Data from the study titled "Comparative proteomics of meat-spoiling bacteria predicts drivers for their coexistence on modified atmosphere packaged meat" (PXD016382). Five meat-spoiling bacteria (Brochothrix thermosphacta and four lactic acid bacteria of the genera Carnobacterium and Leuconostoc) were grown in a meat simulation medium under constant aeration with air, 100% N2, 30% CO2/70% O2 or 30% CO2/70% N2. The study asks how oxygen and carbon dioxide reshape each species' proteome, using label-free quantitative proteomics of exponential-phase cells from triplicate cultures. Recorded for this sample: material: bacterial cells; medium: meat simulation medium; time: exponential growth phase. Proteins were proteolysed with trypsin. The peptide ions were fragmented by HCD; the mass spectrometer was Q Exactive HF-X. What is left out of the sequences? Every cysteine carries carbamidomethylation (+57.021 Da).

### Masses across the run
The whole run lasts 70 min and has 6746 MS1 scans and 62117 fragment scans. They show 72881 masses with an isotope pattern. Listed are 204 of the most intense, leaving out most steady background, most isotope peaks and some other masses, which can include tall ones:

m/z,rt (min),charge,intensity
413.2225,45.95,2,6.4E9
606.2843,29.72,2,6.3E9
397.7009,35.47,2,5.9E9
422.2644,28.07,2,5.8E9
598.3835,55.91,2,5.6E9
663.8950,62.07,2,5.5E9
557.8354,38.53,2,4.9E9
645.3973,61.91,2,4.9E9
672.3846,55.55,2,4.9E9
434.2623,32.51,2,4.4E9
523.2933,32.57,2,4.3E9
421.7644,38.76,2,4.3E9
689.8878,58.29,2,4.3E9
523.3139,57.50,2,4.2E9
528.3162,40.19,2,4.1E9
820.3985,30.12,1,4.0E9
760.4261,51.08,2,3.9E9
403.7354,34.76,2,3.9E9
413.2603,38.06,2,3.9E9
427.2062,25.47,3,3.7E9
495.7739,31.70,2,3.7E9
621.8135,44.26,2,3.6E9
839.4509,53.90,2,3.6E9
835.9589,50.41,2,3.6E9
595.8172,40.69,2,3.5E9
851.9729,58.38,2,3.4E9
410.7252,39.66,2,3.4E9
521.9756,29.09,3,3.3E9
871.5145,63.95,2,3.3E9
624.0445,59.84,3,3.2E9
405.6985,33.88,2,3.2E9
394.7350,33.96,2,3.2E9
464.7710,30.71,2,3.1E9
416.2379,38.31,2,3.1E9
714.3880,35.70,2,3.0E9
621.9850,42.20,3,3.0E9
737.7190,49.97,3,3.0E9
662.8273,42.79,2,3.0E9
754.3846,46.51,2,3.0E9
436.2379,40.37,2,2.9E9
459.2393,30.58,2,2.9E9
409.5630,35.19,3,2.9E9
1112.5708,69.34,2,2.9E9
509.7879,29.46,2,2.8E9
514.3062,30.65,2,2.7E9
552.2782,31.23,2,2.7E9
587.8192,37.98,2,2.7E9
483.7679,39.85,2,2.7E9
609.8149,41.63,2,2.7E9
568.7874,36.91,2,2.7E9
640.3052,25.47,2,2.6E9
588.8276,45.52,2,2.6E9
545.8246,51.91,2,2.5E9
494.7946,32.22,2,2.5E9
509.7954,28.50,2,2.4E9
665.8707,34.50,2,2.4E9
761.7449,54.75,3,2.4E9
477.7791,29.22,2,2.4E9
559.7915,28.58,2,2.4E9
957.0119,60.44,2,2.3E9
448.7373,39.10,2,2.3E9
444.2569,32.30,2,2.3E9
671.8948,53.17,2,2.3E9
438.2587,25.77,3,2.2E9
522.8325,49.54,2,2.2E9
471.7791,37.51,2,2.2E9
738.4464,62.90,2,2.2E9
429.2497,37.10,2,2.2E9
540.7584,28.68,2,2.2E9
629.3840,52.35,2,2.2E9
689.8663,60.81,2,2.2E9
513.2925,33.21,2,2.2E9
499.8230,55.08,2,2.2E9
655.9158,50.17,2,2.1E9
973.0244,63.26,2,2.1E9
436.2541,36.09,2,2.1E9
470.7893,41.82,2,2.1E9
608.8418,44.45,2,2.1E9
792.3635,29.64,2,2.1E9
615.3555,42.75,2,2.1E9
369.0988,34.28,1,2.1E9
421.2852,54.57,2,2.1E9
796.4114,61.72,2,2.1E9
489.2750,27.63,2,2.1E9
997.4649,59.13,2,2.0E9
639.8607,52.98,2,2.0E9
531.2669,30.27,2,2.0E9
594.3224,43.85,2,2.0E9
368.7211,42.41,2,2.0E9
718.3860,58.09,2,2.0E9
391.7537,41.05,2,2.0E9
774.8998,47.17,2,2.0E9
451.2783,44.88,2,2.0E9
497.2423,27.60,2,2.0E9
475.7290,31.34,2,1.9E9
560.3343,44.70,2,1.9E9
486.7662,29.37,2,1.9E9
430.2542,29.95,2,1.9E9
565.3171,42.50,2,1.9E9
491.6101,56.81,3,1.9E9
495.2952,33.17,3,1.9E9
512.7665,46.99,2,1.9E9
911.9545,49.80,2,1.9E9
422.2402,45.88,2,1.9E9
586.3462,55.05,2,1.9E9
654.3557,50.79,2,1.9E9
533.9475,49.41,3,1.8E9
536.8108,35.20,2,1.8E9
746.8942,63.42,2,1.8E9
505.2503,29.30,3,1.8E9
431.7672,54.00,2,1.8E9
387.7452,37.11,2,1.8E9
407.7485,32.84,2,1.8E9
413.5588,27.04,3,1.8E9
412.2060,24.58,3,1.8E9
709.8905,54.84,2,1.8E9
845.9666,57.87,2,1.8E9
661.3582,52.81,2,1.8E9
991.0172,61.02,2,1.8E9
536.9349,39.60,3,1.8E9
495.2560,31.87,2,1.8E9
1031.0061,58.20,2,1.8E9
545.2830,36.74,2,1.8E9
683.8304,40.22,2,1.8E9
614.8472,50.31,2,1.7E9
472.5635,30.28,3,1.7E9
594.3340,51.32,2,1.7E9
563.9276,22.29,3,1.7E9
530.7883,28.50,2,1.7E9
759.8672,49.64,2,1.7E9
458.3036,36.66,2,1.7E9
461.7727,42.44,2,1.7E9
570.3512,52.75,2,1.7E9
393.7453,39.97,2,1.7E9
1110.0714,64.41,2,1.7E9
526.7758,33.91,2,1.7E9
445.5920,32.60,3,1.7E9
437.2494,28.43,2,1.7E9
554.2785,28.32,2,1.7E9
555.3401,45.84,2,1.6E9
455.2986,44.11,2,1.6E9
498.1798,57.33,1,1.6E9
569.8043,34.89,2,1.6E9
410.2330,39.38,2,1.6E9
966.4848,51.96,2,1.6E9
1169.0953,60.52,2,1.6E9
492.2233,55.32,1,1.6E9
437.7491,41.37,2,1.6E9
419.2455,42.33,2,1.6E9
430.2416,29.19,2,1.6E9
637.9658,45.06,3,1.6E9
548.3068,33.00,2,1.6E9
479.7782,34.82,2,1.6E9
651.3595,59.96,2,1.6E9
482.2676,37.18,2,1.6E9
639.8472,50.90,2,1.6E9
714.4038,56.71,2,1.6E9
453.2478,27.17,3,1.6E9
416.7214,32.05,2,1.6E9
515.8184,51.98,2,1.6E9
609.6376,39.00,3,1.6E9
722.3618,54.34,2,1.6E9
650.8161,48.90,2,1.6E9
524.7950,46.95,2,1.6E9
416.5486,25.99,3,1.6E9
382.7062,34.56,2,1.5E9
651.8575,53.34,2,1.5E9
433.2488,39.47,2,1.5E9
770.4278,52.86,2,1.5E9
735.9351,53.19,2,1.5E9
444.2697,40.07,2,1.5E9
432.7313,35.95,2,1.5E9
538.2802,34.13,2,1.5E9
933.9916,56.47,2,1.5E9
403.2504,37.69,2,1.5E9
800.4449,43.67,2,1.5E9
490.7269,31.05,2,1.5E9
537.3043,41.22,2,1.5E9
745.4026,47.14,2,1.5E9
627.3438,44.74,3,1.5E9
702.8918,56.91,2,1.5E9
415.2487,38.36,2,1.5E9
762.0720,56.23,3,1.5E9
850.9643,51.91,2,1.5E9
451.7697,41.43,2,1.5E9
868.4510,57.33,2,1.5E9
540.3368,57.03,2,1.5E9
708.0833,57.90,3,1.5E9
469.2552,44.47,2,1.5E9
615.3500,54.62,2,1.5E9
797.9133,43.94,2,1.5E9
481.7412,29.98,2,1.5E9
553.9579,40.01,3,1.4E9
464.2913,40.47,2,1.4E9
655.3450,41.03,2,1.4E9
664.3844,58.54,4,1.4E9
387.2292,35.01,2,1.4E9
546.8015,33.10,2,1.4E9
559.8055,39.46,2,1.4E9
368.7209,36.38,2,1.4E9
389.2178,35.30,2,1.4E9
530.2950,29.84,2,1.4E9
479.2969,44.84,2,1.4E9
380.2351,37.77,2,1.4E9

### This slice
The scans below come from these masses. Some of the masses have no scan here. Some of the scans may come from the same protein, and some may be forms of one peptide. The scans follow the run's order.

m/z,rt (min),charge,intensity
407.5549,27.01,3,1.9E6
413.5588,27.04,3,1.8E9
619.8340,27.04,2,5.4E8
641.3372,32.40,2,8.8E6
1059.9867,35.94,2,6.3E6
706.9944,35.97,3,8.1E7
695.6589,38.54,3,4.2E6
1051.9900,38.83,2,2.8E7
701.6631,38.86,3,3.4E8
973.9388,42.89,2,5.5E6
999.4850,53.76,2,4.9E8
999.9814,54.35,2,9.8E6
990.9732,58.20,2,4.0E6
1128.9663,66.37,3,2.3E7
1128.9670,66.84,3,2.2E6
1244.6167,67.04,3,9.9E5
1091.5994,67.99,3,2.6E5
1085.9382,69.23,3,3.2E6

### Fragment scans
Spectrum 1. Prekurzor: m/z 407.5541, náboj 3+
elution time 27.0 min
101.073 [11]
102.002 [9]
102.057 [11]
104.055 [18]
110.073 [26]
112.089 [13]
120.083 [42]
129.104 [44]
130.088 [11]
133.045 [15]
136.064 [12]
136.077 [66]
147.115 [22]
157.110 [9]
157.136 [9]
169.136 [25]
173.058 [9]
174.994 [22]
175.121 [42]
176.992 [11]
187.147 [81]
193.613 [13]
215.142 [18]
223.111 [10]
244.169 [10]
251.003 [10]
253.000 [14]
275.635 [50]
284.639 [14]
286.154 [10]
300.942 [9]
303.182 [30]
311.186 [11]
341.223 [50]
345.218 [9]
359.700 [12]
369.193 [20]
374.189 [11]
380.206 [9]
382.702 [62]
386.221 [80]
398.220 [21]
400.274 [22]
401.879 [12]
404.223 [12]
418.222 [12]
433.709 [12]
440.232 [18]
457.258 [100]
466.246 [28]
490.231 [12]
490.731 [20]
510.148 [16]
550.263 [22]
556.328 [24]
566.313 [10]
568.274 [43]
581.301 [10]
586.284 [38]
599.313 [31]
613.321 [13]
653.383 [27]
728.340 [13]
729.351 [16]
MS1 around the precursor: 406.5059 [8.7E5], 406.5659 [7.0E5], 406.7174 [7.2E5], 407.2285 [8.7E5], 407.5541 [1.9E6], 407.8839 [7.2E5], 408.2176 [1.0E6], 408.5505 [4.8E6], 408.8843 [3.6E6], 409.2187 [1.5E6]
Labelled peaks: y1 (175.121) | y3 (386.221) | y3 2+ (193.613) | y4 (457.258) | y5 (556.328) | y6 (653.383) | b3 (311.186) | b4 (380.206) | b6 (568.274) | b6 2+ (284.639) | b8 2+ (382.702) | b9 2+ (418.222) | y1-H2O (157.110) | y3-NH3 (369.193) | y4-NH3 (440.232) | b6-H2O (550.263) | b6-H2O 2+ (275.635) | b8-NH3 2+ (374.189) | precursor-NH3 3+ (401.879) | imm. M (104.055) | imm. R-NH3 (112.089)
Peptide candidates:
1) RPGS[Dehydrated]MGPVAPNR (60%)

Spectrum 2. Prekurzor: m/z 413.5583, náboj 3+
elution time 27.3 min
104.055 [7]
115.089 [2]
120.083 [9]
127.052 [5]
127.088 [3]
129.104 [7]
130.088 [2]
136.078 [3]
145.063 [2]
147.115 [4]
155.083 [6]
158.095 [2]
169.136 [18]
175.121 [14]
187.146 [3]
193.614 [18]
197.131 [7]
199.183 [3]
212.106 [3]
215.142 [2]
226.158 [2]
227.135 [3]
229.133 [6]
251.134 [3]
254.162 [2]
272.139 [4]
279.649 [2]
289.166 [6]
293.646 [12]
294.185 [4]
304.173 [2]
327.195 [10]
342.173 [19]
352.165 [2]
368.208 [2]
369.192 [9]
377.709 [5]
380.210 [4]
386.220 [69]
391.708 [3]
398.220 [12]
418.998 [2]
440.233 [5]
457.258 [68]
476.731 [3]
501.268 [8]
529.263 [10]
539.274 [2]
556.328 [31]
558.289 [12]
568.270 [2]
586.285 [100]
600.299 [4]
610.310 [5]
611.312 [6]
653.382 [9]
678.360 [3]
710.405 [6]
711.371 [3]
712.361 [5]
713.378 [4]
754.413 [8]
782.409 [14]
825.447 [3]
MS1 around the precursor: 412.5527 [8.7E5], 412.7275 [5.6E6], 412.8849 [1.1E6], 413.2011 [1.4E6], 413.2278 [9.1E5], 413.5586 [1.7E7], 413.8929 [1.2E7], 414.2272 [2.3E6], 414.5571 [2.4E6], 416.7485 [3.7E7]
Labelled peaks: y1 (175.121) | y2 (289.166) | y3 (386.220) | y3 2+ (193.614) | y4 (457.258) | y4 2+ (229.133) | y5 (556.328) | y6 (653.382) | y6 2+ (327.195) | y7 (710.405) | b2 (254.162) | b4 (398.220) | b5 (529.263) | b6 (586.285) | b6 2+ (293.646) | b7 2+ (342.173) | b8 (782.409) | b8 2+ (391.708) | y1-NH3 (158.095) | y2-NH3 (272.139) | y3-H2O (368.208) | y3-NH3 (369.192) | y4-NH3 (440.233) | b4-H2O (380.210) | b6-H2O (568.270) | a5 (501.268) | a6 (558.289) | a8 (754.413) | int(GS-H2O) (127.052) | int(PG-CO) (127.088) | int(GS) (145.063) | int(PG) (155.083) | int(PV-CO) (169.136) | int(PV) (197.131) | int(PN) (212.106) | imm. M (104.055)
Peptide candidates:
1) RPGSMGPVAPNR (99%)

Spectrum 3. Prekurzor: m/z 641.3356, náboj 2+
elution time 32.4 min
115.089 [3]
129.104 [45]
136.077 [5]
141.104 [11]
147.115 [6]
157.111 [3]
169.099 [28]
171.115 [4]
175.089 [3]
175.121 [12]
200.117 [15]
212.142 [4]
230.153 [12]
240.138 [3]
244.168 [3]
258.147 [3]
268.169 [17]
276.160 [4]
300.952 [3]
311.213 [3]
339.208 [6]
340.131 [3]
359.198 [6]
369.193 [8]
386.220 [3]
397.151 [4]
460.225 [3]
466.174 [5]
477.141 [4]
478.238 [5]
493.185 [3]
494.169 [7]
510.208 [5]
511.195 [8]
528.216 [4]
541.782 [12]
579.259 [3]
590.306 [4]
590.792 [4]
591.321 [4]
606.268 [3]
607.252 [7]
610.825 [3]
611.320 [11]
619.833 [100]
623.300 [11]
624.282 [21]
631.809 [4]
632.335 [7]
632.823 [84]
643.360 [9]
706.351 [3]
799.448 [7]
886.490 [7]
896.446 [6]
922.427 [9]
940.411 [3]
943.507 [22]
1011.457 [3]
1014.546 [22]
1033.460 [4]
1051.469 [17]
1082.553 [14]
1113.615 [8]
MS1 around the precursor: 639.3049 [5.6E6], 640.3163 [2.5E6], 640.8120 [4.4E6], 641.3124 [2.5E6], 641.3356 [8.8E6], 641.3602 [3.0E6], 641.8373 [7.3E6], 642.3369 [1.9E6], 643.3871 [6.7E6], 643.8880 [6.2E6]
Labelled peaks: -
Peptide candidates: unknown

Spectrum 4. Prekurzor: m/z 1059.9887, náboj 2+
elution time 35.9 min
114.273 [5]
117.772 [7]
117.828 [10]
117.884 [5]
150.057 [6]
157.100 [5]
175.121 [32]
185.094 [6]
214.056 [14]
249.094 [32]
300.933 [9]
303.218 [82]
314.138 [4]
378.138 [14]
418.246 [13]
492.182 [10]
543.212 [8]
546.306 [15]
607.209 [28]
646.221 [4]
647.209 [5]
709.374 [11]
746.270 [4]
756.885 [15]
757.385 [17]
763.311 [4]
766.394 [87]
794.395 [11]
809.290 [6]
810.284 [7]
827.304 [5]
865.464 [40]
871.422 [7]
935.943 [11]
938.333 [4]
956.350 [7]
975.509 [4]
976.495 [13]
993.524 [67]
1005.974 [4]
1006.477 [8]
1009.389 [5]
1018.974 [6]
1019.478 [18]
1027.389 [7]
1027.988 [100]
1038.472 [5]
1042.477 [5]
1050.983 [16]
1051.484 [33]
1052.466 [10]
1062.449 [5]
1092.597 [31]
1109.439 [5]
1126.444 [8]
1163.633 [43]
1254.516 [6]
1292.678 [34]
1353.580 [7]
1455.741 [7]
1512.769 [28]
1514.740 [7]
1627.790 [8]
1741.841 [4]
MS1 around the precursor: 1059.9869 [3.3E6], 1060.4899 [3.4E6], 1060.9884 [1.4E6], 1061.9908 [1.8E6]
Labelled peaks: y1 (175.121) | y2 (303.218) | y3 (418.246) | y4 (546.306) | y5 (709.374) | y6 (766.394) | y7 (865.464) | y8 (993.524) | y9 (1092.597) | y10 (1163.633) | y11 (1292.678) | y12 (1455.741) | y13 (1512.769) | y13 2+ (756.885) | y14 (1627.790) | y15 (1741.841) | y15 2+ (871.422) | y16 2+ (935.943) | b2 (249.094) | b3 (378.138) | b4 (492.182) | b5 (607.209) | b7 (827.304) | b8 (956.350) | b9 (1027.389) | b10 (1126.444) | b11 (1254.516) | b12 (1353.580) | y8-H2O (975.509) | y8-NH3 (976.495) | b2-CH4SO (185.094) | b3-CH4SO (314.138) | b5-CH4SO (543.212) | b6-H2O (646.221) | b6-NH3 (647.209) | b7-H2O (809.290) | b8-H2O (938.333) | b10-CH4SO (1062.449) | precursor-CH4SO 2+ (1027.988) | precursor-H2O 2+ (1050.983) | int(VG) (157.100) | y13 2+ isotope (757.385) | precursor-H2O 2+ isotope (1051.484)
Peptide candidates:
1) TM[Oxidation]ENDGYEAVQVGYQDKR (99%)

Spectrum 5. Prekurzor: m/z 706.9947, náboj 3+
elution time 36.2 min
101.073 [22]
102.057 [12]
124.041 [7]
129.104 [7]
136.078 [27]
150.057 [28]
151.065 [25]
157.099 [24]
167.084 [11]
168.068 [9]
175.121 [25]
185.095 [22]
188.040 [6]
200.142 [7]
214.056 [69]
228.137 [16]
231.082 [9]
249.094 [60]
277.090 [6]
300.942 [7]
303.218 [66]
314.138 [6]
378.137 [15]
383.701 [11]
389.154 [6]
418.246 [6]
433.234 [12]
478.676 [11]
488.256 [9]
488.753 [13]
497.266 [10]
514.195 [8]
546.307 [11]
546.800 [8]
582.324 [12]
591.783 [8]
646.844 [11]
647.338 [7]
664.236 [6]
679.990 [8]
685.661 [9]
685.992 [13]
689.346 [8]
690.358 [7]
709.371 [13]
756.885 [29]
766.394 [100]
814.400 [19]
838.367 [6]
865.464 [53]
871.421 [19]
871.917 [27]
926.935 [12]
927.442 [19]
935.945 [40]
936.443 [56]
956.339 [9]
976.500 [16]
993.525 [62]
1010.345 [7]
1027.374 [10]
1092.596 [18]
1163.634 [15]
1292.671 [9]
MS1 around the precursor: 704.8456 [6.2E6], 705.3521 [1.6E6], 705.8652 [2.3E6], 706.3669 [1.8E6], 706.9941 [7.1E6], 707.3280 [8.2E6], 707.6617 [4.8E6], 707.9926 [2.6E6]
The same neutral mass as scan 4, in a different charge state and at about the same time. Shared peaks include scan 4's y7, y8, y9, y10, y11, y13 2+, y15 2+ and y16 2+.
Labelled peaks: y1 (175.121) | y2 (303.218) | y3 (418.246) | y4 (546.307) | y5 (709.371) | y6 (766.394) | y6 2+ (383.701) | y7 (865.464) | y7 2+ (433.234) | y8 (993.525) | y8 2+ (497.266) | y9 (1092.596) | y9 2+ (546.800) | y10 (1163.634) | y10 2+ (582.324) | y11 (1292.671) | y11 2+ (646.844) | y13 2+ (756.885) | y14 2+ (814.400) | y15 2+ (871.421) | y16 2+ (935.945) | b2 (249.094) | b3 (378.137) | b6 (664.236) | b8 (956.339) | b9 (1027.374) | y8-NH3 (976.500) | y8-H2O 2+ (488.256) | y8-NH3 2+ (488.753) | y16-H2O 2+ (926.935) | b2-CH4SO (185.095) | b2-H2O (231.082) | b3-CH4SO (314.138) | b9-NH3 (1010.345) | precursor-CH4SO 3+ (685.661) | int(VG-CO) (129.104) | int(VG) (157.099) | int(VQ-CO) (200.142) | int(VQ) (228.137) | int(M[Oxidation]E) (277.090) | imm. Q (101.073) | imm. E (102.057) | imm. Y (136.078) | precursor-CH4SO 3+ isotope (685.992) | y15 2+ isotope (871.917) | y16-H2O 2+ isotope (927.442) | y16 2+ isotope (936.443)
Peptide candidates:
1) TM[Oxidation]ENDGYEAVQVGYQDKR (99%)

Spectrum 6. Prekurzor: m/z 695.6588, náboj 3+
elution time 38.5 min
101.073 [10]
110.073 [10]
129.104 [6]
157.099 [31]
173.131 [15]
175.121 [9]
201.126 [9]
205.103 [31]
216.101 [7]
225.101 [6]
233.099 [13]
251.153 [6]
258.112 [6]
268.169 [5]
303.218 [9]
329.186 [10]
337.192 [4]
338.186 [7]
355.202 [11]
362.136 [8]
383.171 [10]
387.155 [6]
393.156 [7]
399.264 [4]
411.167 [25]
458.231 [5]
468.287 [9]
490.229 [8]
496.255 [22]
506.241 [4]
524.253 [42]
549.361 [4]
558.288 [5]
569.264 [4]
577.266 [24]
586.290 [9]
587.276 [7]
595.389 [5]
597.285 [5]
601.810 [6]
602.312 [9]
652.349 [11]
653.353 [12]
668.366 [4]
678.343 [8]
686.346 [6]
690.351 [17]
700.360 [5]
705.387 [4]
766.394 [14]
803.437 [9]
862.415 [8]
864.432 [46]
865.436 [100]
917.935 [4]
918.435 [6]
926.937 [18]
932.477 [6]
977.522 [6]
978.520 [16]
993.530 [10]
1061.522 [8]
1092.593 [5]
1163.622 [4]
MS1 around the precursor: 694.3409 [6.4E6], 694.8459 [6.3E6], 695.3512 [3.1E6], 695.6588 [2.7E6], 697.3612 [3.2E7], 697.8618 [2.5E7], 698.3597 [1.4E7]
Against scan 5, this peptide measures about 34.01 Da lighter. Recurring here: scan 5's y1, y2, y6, y8, y9 and y10.
Labelled peaks: y1 (175.121) | y2 (303.218) | y6 (766.394) | y8 (993.530) | y9 (1092.593) | y10 (1163.622) | y15 2+ (862.415) | y16 2+ (926.937) | b2 (233.099) | y16-H2O 2+ (917.935) | a2 (205.103) | imm. Q (101.073) | y16-H2O 2+ isotope (918.435)
Peptide candidates:
1) TMEND[Dehydrated]GYEAVQVGYQDKR (55%)
2) TMENDGYE[Dehydrated]AVQVGYQDKR (25%)

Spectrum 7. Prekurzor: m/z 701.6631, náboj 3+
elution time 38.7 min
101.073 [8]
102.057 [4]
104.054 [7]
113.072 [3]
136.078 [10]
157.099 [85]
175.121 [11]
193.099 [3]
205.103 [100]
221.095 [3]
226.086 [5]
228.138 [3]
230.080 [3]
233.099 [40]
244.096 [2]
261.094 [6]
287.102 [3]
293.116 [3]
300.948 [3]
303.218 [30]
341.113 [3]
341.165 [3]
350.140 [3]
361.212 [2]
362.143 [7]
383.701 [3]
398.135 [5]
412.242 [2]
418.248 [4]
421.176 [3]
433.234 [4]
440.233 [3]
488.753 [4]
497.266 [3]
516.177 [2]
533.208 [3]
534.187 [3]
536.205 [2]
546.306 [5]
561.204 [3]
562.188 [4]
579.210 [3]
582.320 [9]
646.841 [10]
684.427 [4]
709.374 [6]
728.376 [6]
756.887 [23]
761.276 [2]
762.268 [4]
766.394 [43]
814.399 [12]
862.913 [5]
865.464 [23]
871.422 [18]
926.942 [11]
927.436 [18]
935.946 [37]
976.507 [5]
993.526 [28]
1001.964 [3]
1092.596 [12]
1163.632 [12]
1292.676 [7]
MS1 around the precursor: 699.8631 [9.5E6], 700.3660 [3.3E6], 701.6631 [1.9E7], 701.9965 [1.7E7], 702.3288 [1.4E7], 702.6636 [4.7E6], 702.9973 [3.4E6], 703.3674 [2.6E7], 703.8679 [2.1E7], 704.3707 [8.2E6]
Relative to scan 5, this peptide measures about 15.99 Da lighter. Recurring here: that scan's y10, y10 2+, y11, y11 2+, y13 2+, y14 2+, y15 2+ and y16 2+. Shifted by that mass: that scan's b2 to 233.099, b3 to 362.143.
Labelled peaks: y1 (175.121) | y2 (303.218) | y3 (418.248) | y4 (546.306) | y5 (709.374) | y6 (766.394) | y6 2+ (383.701) | y7 (865.464) | y7 2+ (433.234) | y8 (993.526) | y8 2+ (497.266) | y9 (1092.596) | y10 (1163.632) | y10 2+ (582.320) | y11 (1292.676) | y11 2+ (646.841) | y12 2+ (728.376) | y13 2+ (756.887) | y14 2+ (814.399) | y15 2+ (871.422) | y16 2+ (935.946) | b2 (233.099) | b3 (362.143) | y8-NH3 (976.507) | y8-NH3 2+ (488.753) | y15-NH3 2+ (862.913) | y16-H2O 2+ (926.942) | y16-NH3 2+ (927.436) | a2 (205.103) | int(VG) (157.099) | int(GY-CO) (193.099) | int(GY) (221.095) | int(EN-H2O) (226.086) | int(VQ) (228.138) | int(ND) (230.080) | int(EN) (244.096) | int(ME) (261.094) | int(NDG) (287.102) | int(YE) (293.116) | int(GYE) (350.140) | int(GYEA) (421.176) | imm. Q (101.073) | imm. E (102.057) | imm. M (104.054) | imm. Y (136.078)
Peptide candidates:
1) TMENDGYEAVQVGYQDKR (99%)

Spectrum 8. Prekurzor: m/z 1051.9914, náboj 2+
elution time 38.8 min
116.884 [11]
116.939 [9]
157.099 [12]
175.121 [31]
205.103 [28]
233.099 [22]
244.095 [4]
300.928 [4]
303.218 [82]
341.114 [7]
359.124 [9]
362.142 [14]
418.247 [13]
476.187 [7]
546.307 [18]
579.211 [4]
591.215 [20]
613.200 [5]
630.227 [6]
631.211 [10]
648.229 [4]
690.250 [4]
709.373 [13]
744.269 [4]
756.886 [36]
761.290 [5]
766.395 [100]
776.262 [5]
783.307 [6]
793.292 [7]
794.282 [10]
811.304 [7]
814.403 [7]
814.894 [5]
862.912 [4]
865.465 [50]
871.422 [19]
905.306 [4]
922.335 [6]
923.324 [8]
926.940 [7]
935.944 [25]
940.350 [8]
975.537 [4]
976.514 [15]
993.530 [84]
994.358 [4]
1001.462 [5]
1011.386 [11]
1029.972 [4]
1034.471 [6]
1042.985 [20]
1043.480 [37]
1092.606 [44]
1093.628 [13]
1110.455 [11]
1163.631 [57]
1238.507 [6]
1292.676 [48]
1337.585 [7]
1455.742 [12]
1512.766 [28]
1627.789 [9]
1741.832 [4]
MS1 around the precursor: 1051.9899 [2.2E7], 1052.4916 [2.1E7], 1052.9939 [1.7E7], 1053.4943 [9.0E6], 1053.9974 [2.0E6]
The same neutral mass as scan 7, in a different charge state and at about the same time. The peaks in common include scan 7's y7, y8, y10, y11, y13 2+, y14 2+, y15 2+ and y16 2+.
Labelled peaks: y1 (175.121) | y2 (303.218) | y3 (418.247) | y4 (546.307) | y5 (709.373) | y6 (766.395) | y7 (865.465) | y8 (993.530) | y10 (1163.631) | y11 (1292.676) | y12 (1455.742) | y13 (1512.766) | y13 2+ (756.886) | y14 (1627.789) | y14 2+ (814.403) | y15 (1741.832) | y15 2+ (871.422) | y16 2+ (935.944) | y17 2+ (1001.462) | b2 (233.099) | b3 (362.142) | b4 (476.187) | b5 (591.215) | b7 (811.304) | b8 (940.350) | b9 (1011.386) | b10 (1110.455) | b11 (1238.507) | b12 (1337.585) | y15-NH3 2+ (862.912) | y16-H2O 2+ (926.940) | b6-H2O (630.227) | b6-NH3 (631.211) | b7-H2O (793.292) | b7-NH3 (794.282) | b8-H2O (922.335) | b8-NH3 (923.324) | b9-NH3 (994.358) | a2 (205.103) | a7 (783.307) | precursor-H2O 2+ (1042.985) | precursor-NH3 2+ (1043.480) | int(VG) (157.099) | int(EN) (244.095) | int(END-H2O) (341.114) | int(END) (359.124)
Peptide candidates:
1) TMENDGYEAVQVGYQDKR (99%)

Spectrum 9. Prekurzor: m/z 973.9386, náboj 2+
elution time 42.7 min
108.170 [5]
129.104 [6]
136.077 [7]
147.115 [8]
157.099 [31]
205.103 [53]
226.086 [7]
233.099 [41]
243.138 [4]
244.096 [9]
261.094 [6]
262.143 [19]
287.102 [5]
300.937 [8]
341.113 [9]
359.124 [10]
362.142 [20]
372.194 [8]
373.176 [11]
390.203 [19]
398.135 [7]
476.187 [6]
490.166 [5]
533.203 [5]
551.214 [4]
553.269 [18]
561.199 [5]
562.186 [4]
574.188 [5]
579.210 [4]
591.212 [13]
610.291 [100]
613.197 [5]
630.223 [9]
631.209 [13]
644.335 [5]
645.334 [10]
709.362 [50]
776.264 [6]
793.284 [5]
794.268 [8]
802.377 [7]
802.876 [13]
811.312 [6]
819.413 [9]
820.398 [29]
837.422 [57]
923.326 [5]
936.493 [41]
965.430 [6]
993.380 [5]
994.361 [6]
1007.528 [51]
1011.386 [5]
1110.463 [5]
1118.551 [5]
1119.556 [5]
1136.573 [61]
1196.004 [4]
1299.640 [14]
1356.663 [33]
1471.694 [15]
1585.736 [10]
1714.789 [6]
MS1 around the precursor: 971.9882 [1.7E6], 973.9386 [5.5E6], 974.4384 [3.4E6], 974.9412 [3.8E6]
Relative to scan 7, this peptide measures about 156.10 Da lighter. The peaks in common include that scan's b2 and b3. Moved by the same mass: scan 7's y2 to 147.115 (y1 here), y3 to 262.143 (y2 here), y4 to 390.203 (y3 here), y5 to 553.269 (y4 here), y6 to 610.291 (y5 here).
Labelled peaks: y1 (147.115) | y2 (262.143) | y3 (390.203) | y4 (553.269) | y5 (610.291) | y6 (709.362) | y7 (837.422) | y8 (936.493) | y9 (1007.528) | y10 (1136.573) | y11 (1299.640) | y12 (1356.663) | y13 (1471.694) | y14 (1585.736) | y15 (1714.789) | b2 (233.099) | b3 (362.142) | b4 (476.187) | b5 (591.212) | b9 (1011.386) | b10 (1110.463) | y1-H2O (129.104) | y3-H2O (372.194) | y3-NH3 (373.176) | y7-H2O (819.413) | y7-NH3 (820.398) | y10-NH3 (1119.556) | b5-NH3 (574.188) | b6-H2O (630.223) | b6-NH3 (631.209) | b8-NH3 (923.326) | b9-H2O (993.380) | b9-NH3 (994.361) | a2 (205.103) | precursor-NH3 2+ (965.430) | int(VG) (157.099) | int(EN-H2O) (226.086) | int(EN) (244.096) | int(ME) (261.094) | int(NDG) (287.102) | int(END-H2O) (341.113) | int(END) (359.124) | int(MEND) (490.166) | imm. Y (136.077)
Peptide candidates:
1) TMENDGYEAVQVGYQDK (99%)

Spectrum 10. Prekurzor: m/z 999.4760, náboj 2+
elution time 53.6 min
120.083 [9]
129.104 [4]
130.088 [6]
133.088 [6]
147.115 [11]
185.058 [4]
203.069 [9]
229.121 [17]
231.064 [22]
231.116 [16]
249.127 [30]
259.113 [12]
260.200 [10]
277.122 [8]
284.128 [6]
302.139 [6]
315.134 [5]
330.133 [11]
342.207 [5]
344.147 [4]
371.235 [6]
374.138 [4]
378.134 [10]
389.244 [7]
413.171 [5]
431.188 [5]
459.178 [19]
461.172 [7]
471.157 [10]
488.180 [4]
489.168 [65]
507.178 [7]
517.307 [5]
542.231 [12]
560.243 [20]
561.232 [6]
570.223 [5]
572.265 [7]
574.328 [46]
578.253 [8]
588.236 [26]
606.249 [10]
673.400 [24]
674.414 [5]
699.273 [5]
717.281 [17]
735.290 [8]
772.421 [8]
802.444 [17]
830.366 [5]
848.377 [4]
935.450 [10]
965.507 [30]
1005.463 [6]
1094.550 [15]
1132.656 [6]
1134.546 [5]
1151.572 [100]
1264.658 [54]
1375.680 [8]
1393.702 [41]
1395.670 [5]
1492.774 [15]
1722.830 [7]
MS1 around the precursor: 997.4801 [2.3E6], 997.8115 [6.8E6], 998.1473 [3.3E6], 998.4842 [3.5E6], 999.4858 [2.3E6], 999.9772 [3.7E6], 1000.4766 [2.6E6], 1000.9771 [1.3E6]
Labelled peaks: y1 (147.115) | y2 (260.200) | y3 (389.244) | y4 (517.307) | y5 (574.328) | y6 (673.400) | y7 (802.444) | y8 (965.507) | y9 (1094.550) | y10 (1151.572) | y11 (1264.658) | y12 (1393.702) | y13 (1492.774) | b2 (277.122) | y1-H2O (129.104) | y1-NH3 (130.088) | y3-H2O (371.235) | y10-NH3 (1134.546) | b2-H2O (259.113) | b3-NH3 (374.138) | b4-H2O (488.180) | b4-NH3 (489.168) | b5-NH3 (588.236) | b6-NH3 (717.281) | b7-NH3 (830.366) | a2 (249.127) | int(VE) (229.121) | int(GQE) (315.134) | int(VEL) (342.207) | int(DVE) (344.147) | imm. F (120.083)
Peptide candidates:
1) EFNDVELGEYEVGQEIK (90%)

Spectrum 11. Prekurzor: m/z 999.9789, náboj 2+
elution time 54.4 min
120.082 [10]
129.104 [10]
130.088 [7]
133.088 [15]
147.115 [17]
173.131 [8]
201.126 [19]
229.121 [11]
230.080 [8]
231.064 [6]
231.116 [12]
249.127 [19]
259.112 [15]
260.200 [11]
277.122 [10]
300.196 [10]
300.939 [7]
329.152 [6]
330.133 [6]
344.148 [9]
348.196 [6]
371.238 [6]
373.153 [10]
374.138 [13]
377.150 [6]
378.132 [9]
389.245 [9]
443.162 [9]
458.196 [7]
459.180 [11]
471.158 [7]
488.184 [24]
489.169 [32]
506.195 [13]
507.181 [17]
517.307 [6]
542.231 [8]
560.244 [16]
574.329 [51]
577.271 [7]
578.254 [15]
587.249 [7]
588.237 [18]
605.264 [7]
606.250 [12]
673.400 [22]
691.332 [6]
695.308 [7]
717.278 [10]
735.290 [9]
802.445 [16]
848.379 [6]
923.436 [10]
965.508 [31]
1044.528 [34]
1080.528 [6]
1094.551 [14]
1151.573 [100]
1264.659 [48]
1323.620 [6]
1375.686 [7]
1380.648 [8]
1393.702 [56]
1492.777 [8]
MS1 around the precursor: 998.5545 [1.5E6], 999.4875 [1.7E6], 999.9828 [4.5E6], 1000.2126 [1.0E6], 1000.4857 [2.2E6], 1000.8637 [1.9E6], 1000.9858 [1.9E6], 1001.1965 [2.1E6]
Compared with scan 10, this peptide measures about 1.01 Da heavier. The peaks in common include that scan's y6, y7, y8, y9, y10, y11, y12 and y13.
Labelled peaks: y1 (147.115) | y2 (260.200) | y3 (389.245) | y4 (517.307) | y5 (574.329) | y6 (673.400) | y7 (802.445) | y8 (965.508) | y9 (1094.551) | y10 (1151.573) | y11 (1264.659) | y12 (1393.702) | y13 (1492.777) | b2 (277.122) | b4 (507.181) | b5 (606.250) | b6 (735.290) | b7 (848.379) | y1-H2O (129.104) | y1-NH3 (130.088) | y3-H2O (371.238) | y12-H2O (1375.686) | b2-H2O (259.112) | b3-H2O (374.138) | b4-H2O (489.169) | b5-H2O (588.237) | b6-H2O (717.278) | a2 (249.127) | a5 (578.254) | int(VE-CO) (201.126) | int(VE) (229.121) | int(N[Deamidated]D) (231.064) | int(N[Deamidated]DV) (330.133) | int(DVE) (344.148) | int(FN[Deamidated]D) (378.132) | int(N[Deamidated]DVE) (459.180) | imm. F (120.082)
Peptide candidates:
1) EFN[Deamidated]DVELGEYEVGQEIK (85%)

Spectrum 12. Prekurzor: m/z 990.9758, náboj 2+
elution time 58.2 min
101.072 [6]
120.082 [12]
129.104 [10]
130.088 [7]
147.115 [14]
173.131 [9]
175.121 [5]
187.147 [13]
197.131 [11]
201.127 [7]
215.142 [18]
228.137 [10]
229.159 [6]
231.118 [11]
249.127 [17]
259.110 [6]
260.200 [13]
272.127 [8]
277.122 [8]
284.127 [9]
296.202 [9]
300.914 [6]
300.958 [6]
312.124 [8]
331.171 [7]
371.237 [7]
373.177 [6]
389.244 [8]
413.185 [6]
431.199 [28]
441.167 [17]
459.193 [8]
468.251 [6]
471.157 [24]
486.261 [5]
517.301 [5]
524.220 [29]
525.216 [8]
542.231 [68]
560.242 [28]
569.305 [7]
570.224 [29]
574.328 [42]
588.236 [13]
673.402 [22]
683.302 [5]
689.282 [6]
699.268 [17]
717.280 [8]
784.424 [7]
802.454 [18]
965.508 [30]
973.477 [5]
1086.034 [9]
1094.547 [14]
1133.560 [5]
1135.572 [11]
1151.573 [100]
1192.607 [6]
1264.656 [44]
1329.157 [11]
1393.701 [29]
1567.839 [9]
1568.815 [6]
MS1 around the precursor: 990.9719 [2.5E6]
Compared with scan 10, the neutral mass is about 17.00 Da lighter. The peaks in common include scan 10's y4, y5, y6, y8, y9, y10, y11 and y12.
Labelled peaks: y1 (147.115) | y2 (260.200) | y3 (389.244) | y4 (517.301) | y5 (574.328) | y6 (673.402) | y8 (965.508) | y9 (1094.547) | y10 (1151.573) | y11 (1264.656) | y12 (1393.701) | b2 (277.122) | b5 (588.236) | b6 (717.280) | y1-H2O (129.104) | y1-NH3 (130.088) | y3-H2O (371.237) | y7-H2O (784.424) | y10-H2O (1133.560) | b2-H2O (259.110) | b4-H2O (471.157) | b5-H2O (570.224) | b6-H2O (699.268) | a2 (249.127) | a5 (560.242) | a6 (689.282) | int(N[Ammonia-loss]DV) (312.124) | int(N[Ammonia-loss]DVE) (441.167) | int(FN[Ammonia-loss]DV) (459.193) | imm. Q (101.072) | imm. F (120.082)
Peptide candidates:
1) EFN[Ammonia-loss]DVELGEYEVGQEIK (75%)

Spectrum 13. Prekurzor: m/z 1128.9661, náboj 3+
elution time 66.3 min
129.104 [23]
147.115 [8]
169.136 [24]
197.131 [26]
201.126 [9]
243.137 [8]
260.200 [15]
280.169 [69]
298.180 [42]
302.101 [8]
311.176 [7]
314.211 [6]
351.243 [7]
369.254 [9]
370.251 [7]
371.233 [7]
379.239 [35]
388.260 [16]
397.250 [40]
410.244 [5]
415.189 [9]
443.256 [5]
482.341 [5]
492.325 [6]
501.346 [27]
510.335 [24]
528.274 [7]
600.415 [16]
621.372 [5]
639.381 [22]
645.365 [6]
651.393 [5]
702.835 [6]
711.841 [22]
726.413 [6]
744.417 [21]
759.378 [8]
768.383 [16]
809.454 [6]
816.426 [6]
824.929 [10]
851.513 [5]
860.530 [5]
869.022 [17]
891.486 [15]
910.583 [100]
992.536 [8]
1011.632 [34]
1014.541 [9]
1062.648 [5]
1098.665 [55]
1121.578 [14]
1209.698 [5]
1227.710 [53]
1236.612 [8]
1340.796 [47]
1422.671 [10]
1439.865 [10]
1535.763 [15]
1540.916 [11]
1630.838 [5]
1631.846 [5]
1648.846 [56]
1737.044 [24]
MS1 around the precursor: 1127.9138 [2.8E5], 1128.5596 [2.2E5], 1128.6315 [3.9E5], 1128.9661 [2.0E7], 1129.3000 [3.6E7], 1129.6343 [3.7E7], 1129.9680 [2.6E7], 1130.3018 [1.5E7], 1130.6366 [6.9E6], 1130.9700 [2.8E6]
Labelled peaks: y1 (147.115) | y2 (260.200) | y3 (388.260) | y4 (501.346) | y5 (600.415) | y8 (910.583) | y9 (1011.632) | y10 (1098.665) | y11 (1227.710) | y12 (1340.796) | y13 (1439.865) | y14 (1540.916) | y16 (1737.044) | y16 2+ (869.022) | b7 (744.417) | b8 (891.486) | b9 (992.536) | b10 (1121.578) | b11 (1236.612) | b13 (1422.671) | b13 2+ (711.841) | b14 (1535.763) | b14 2+ (768.383) | b15 (1648.846) | b15 2+ (824.929) | y1-H2O (129.104) | y3-H2O (370.251) | y3-NH3 (371.233) | y11-H2O (1209.698) | b13-H2O 2+ (702.835) | b14-H2O 2+ (759.378) | b15-H2O (1630.838) | b19-NH3 2+ (1014.541) | int(PV-CO) (169.136) | int(PV) (197.131) | int(VT) (201.126) | int(EL) (243.137) | int(PVT-H2O) (280.169) | int(PVT) (298.180) | int(EN[Deamidated]G) (302.101) | int(PNV) (311.176) | int(TVI) (314.211) | int(PVTV) (397.250) | int(PNVV) (410.244) | int(N[Deamidated]GEL) (415.189) | int(TVIE) (443.256) | int(PVTVI) (510.335) | int(PVTVIE) (639.381) | int(PNVVLQ) (651.393) | b15-H2O isotope (1631.846)
Peptide candidates:
1) KVGMTQVFTEN[Deamidated]GELIPVTVIESTPNVVLQLK (98%)

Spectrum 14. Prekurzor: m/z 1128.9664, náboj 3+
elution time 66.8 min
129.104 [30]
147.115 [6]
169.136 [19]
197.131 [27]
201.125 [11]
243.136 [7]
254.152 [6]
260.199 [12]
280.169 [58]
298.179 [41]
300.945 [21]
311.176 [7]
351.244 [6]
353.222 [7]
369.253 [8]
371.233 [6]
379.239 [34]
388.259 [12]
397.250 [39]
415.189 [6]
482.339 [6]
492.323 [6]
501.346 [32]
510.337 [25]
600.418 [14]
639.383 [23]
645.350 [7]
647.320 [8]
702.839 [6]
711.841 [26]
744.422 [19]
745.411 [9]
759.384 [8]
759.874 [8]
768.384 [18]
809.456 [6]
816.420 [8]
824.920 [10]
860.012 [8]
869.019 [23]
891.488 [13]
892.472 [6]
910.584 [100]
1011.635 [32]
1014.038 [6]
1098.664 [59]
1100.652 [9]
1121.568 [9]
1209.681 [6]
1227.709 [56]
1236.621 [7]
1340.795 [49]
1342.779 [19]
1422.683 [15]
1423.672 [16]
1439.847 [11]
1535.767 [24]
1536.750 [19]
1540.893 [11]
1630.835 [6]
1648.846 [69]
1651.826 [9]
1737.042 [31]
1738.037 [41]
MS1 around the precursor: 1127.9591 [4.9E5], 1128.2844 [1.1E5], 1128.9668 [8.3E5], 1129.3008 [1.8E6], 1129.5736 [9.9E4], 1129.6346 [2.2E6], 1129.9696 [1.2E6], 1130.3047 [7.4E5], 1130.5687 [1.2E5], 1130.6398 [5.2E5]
The same precursor as scan 13 and at about the same time. The peaks in common include that scan's y9, y10, y11, y12, y13, y14, y16 and y16 2+.
Labelled peaks: y1 (147.115) | y2 (260.199) | y3 (388.259) | y4 (501.346) | y5 (600.418) | y8 (910.584) | y9 (1011.635) | y10 (1098.664) | y11 (1227.709) | y12 (1340.795) | y13 (1439.847) | y14 (1540.893) | y16 (1737.042) | y16 2+ (869.019) | b6 (645.350) | b7 (744.422) | b8 (891.488) | b10 (1121.568) | b11 (1236.621) | b12 2+ (647.320) | b13 (1422.683) | b13 2+ (711.841) | b14 (1535.767) | b14 2+ (768.384) | b15 (1648.846) | b15 2+ (824.920) | y1-H2O (129.104) | y3-NH3 (371.233) | y11-H2O (1209.681) | y16-H2O 2+ (860.012) | b13-H2O 2+ (702.839) | b14-H2O 2+ (759.384) | b14-NH3 2+ (759.874) | b15-H2O (1630.835) | b15-NH3 2+ (816.420) | b19-H2O 2+ (1014.038) | int(PV-CO) (169.136) | int(PV) (197.131) | int(VT) (201.125) | int(EL) (243.136) | int(PVT-H2O) (280.169) | int(PVT) (298.179) | int(PNV) (311.176) | int(PVTV) (397.250) | int(N[Deamidated]GEL) (415.189) | int(PVTVI) (510.337) | int(PVTVIE) (639.383) | y16 isotope (1738.037)
Peptide candidates:
1) KVGMTQVFTEN[Deamidated]GELIPVTVIESTPNVVLQLK (95%)

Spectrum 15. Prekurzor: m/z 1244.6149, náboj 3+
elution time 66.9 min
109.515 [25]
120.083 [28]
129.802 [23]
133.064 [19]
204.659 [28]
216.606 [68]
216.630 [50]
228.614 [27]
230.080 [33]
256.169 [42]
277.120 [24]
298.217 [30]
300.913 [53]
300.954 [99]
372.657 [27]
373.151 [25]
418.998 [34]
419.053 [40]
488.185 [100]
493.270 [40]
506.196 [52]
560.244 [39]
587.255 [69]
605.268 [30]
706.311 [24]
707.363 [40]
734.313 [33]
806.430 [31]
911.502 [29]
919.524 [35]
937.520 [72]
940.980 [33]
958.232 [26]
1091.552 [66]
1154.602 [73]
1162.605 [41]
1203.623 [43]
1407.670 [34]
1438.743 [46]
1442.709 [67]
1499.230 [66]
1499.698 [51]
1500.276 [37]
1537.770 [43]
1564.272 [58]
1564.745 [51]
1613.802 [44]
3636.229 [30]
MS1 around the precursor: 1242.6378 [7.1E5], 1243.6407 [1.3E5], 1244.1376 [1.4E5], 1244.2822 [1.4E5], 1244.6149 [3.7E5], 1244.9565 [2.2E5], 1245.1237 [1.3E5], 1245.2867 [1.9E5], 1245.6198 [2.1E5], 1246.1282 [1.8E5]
Labelled peaks: y5 (493.270) | y7 (707.363) | y8 (806.430) | y9 (919.524) | y11 (1091.552) | y12 (1162.605) | y14 (1438.743) | y15 (1537.770) | y23 2+ (1203.623) | y27 2+ (1442.709) | y28 2+ (1499.230) | b2 (277.120) | b4 (506.196) | b5 (605.268) | b6 (734.313) | b3-H2O (373.151) | b4-H2O (488.185) | b5-H2O (587.255) | a6 (706.311) | int(ND) (230.080) | imm. F (120.083)
Peptide candidates:
1) EFNDVELGEYEVGQEIKVDVFEAGDIVDVTGTSK picked at isotope +1 (35%)
2) EFNDVELGEYEVGQ[Deamidated]EIKVDVFEAGDIVDVTGTSK (30%)

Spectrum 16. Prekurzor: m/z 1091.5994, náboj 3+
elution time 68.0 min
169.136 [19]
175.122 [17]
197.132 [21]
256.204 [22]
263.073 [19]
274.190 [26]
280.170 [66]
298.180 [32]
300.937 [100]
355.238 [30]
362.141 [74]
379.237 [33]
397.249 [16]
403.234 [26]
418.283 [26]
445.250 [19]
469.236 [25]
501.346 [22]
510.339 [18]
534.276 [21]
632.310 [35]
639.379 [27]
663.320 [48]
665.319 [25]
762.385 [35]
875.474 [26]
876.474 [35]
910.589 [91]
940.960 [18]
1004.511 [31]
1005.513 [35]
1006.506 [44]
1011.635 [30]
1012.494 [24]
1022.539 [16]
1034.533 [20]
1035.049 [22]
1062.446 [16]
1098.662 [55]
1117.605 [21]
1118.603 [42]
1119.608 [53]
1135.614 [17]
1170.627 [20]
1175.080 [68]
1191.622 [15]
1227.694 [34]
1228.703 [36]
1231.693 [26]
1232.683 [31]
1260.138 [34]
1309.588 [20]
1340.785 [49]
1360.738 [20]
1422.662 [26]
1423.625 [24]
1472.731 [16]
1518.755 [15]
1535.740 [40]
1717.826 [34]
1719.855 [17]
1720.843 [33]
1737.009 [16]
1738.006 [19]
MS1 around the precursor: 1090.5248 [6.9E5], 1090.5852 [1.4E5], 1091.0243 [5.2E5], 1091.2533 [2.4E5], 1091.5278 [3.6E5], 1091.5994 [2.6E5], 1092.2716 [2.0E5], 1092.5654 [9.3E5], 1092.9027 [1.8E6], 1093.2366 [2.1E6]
Labelled peaks: y4 (501.346) | y8 (910.589) | y9 (1011.635) | y10 (1098.662) | y11 (1227.694) | y12 (1340.785) | y16 (1737.009) | b6 (632.310) | b12 (1309.588) | b13 (1422.662) | b14 (1535.740) | int(PVT) (298.180) | int(LQL) (355.238) | int(PVTV) (397.249) | int(PVTVIE) (639.379) | y11 isotope (1228.703) | y16 isotope (1738.006)
Peptide candidates:
1) VGM[Oxidation]TQVFTENGELIPVTVIESTPNVVLQLK picked at isotope +1 (80%)
2) VGM[Oxidation]TQVFTEN[Deamidated]GELIPVTVIESTPNVVLQLK (10%)

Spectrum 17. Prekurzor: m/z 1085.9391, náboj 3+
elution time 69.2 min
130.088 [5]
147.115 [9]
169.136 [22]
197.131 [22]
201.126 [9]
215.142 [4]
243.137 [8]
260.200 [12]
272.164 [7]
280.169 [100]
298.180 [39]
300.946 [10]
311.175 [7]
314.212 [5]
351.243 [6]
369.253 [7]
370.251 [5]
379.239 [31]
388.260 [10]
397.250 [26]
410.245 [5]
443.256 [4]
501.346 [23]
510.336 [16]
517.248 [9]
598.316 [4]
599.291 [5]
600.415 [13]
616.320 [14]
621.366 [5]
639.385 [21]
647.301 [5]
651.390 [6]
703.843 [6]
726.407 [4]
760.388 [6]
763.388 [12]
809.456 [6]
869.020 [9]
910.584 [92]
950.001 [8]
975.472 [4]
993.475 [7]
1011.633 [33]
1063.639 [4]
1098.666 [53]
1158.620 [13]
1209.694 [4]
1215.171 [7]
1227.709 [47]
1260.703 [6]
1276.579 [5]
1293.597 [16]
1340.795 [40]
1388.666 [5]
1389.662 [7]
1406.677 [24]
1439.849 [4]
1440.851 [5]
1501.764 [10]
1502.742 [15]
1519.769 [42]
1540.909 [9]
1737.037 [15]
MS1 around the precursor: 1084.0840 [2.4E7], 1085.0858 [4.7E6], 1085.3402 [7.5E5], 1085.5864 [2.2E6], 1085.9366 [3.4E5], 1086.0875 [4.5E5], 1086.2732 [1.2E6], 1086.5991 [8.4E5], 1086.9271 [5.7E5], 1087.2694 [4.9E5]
Compared with scan 13, the neutral mass is about 129.08 Da lighter. Shared peaks include scan 13's y8, y9, y10, y11, y12, y14, y16 and y16 2+. Moved by the same mass: scan 13's b13 to 1293.597 (b12 here), b14 to 1406.677 (b13 here), b15 to 1519.769 (b14 here).
Labelled peaks: y1 (147.115) | y2 (260.200) | y3 (388.260) | y4 (501.346) | y5 (600.415) | y8 (910.584) | y9 (1011.633) | y10 (1098.666) | y11 (1227.709) | y12 (1340.795) | y14 (1540.909) | y16 (1737.037) | y16 2+ (869.020) | b5 (517.248) | b6 (616.320) | b7 (763.388) | b9 (993.475) | b12 (1293.597) | b13 (1406.677) | b14 (1519.769) | y1-NH3 (130.088) | y3-H2O (370.251) | y11-H2O (1209.694) | b6-H2O (598.316) | b6-NH3 (599.291) | b9-H2O (975.472) | b12-NH3 (1276.579) | b13-H2O (1388.666) | b13-NH3 (1389.662) | b14-H2O (1501.764) | b14-NH3 (1502.742) | int(PV-CO) (169.136) | int(PV) (197.131) | int(VT) (201.126) | int(EL-CO) (215.142) | int(EL) (243.137) | int(PVT-H2O) (280.169) | int(PVT) (298.180) | int(PNV) (311.175) | int(TVI) (314.212) | int(PVTV) (397.250) | int(PNVV) (410.245) | int(TVIE) (443.256) | int(PVTVI) (510.336) | int(PNVVLQ) (651.390)
Peptide candidates:
1) VGMTQVFTENGELIPVTVIESTPNVVLQLK (99%)

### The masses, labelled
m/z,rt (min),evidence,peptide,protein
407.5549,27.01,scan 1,RPGS[Dehydrated]MGPVAPNR (uncertain),"rplC, if the peptide is right"
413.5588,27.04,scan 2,RPGSMGPVAPNR,rplC
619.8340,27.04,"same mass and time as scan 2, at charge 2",RPGSMGPVAPNR,rplC
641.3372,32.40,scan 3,unassigned,-
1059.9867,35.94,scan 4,TM[Oxidation]ENDGYEAVQVGYQDKR,rplC
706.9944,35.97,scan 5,TM[Oxidation]ENDGYEAVQVGYQDKR,rplC
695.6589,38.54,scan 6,TMEND[Dehydrated]GYEAVQVGYQDKR (site uncertain),rplC
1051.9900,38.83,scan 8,TMENDGYEAVQVGYQDKR,rplC
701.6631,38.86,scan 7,TMENDGYEAVQVGYQDKR,rplC
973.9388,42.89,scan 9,TMENDGYEAVQVGYQDK,rplC
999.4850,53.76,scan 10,EFNDVELGEYEVGQEIK,rplC
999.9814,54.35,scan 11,EFN[Deamidated]DVELGEYEVGQEIK,rplC
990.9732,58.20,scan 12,EFN[Ammonia-loss]DVELGEYEVGQEIK (uncertain),"rplC, if the peptide is right"
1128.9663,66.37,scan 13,KVGMTQVFTEN[Deamidated]GELIPVTVIESTPNVVLQLK,rplC
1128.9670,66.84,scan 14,KVGMTQVFTEN[Deamidated]GELIPVTVIESTPNVVLQLK,rplC
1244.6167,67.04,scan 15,EFNDVELGEYEVGQEIKVDVFEAGDIVDVTGTSK picked at isotope +1 (only a guess),"rplC, if the peptide is right"
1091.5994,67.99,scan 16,VGM[Oxidation]TQVFTENGELIPVTVIESTPNVVLQLK picked at isotope +1 (uncertain),rplC
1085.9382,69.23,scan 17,VGMTQVFTENGELIPVTVIESTPNVVLQLK,rplC

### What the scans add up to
- Scans 2, 4, 5, 6, 7, 8, 9, 10, 11, 13, 14, 16 and 17: 6 peptides of Large ribosomal subunit protein uL3 (rplC, A0A2R7ZTX4). These scans cover residues 9-57, 82-98 and 142-153 of its 211 residues. Scans 1, 12 and 15 may belong here too.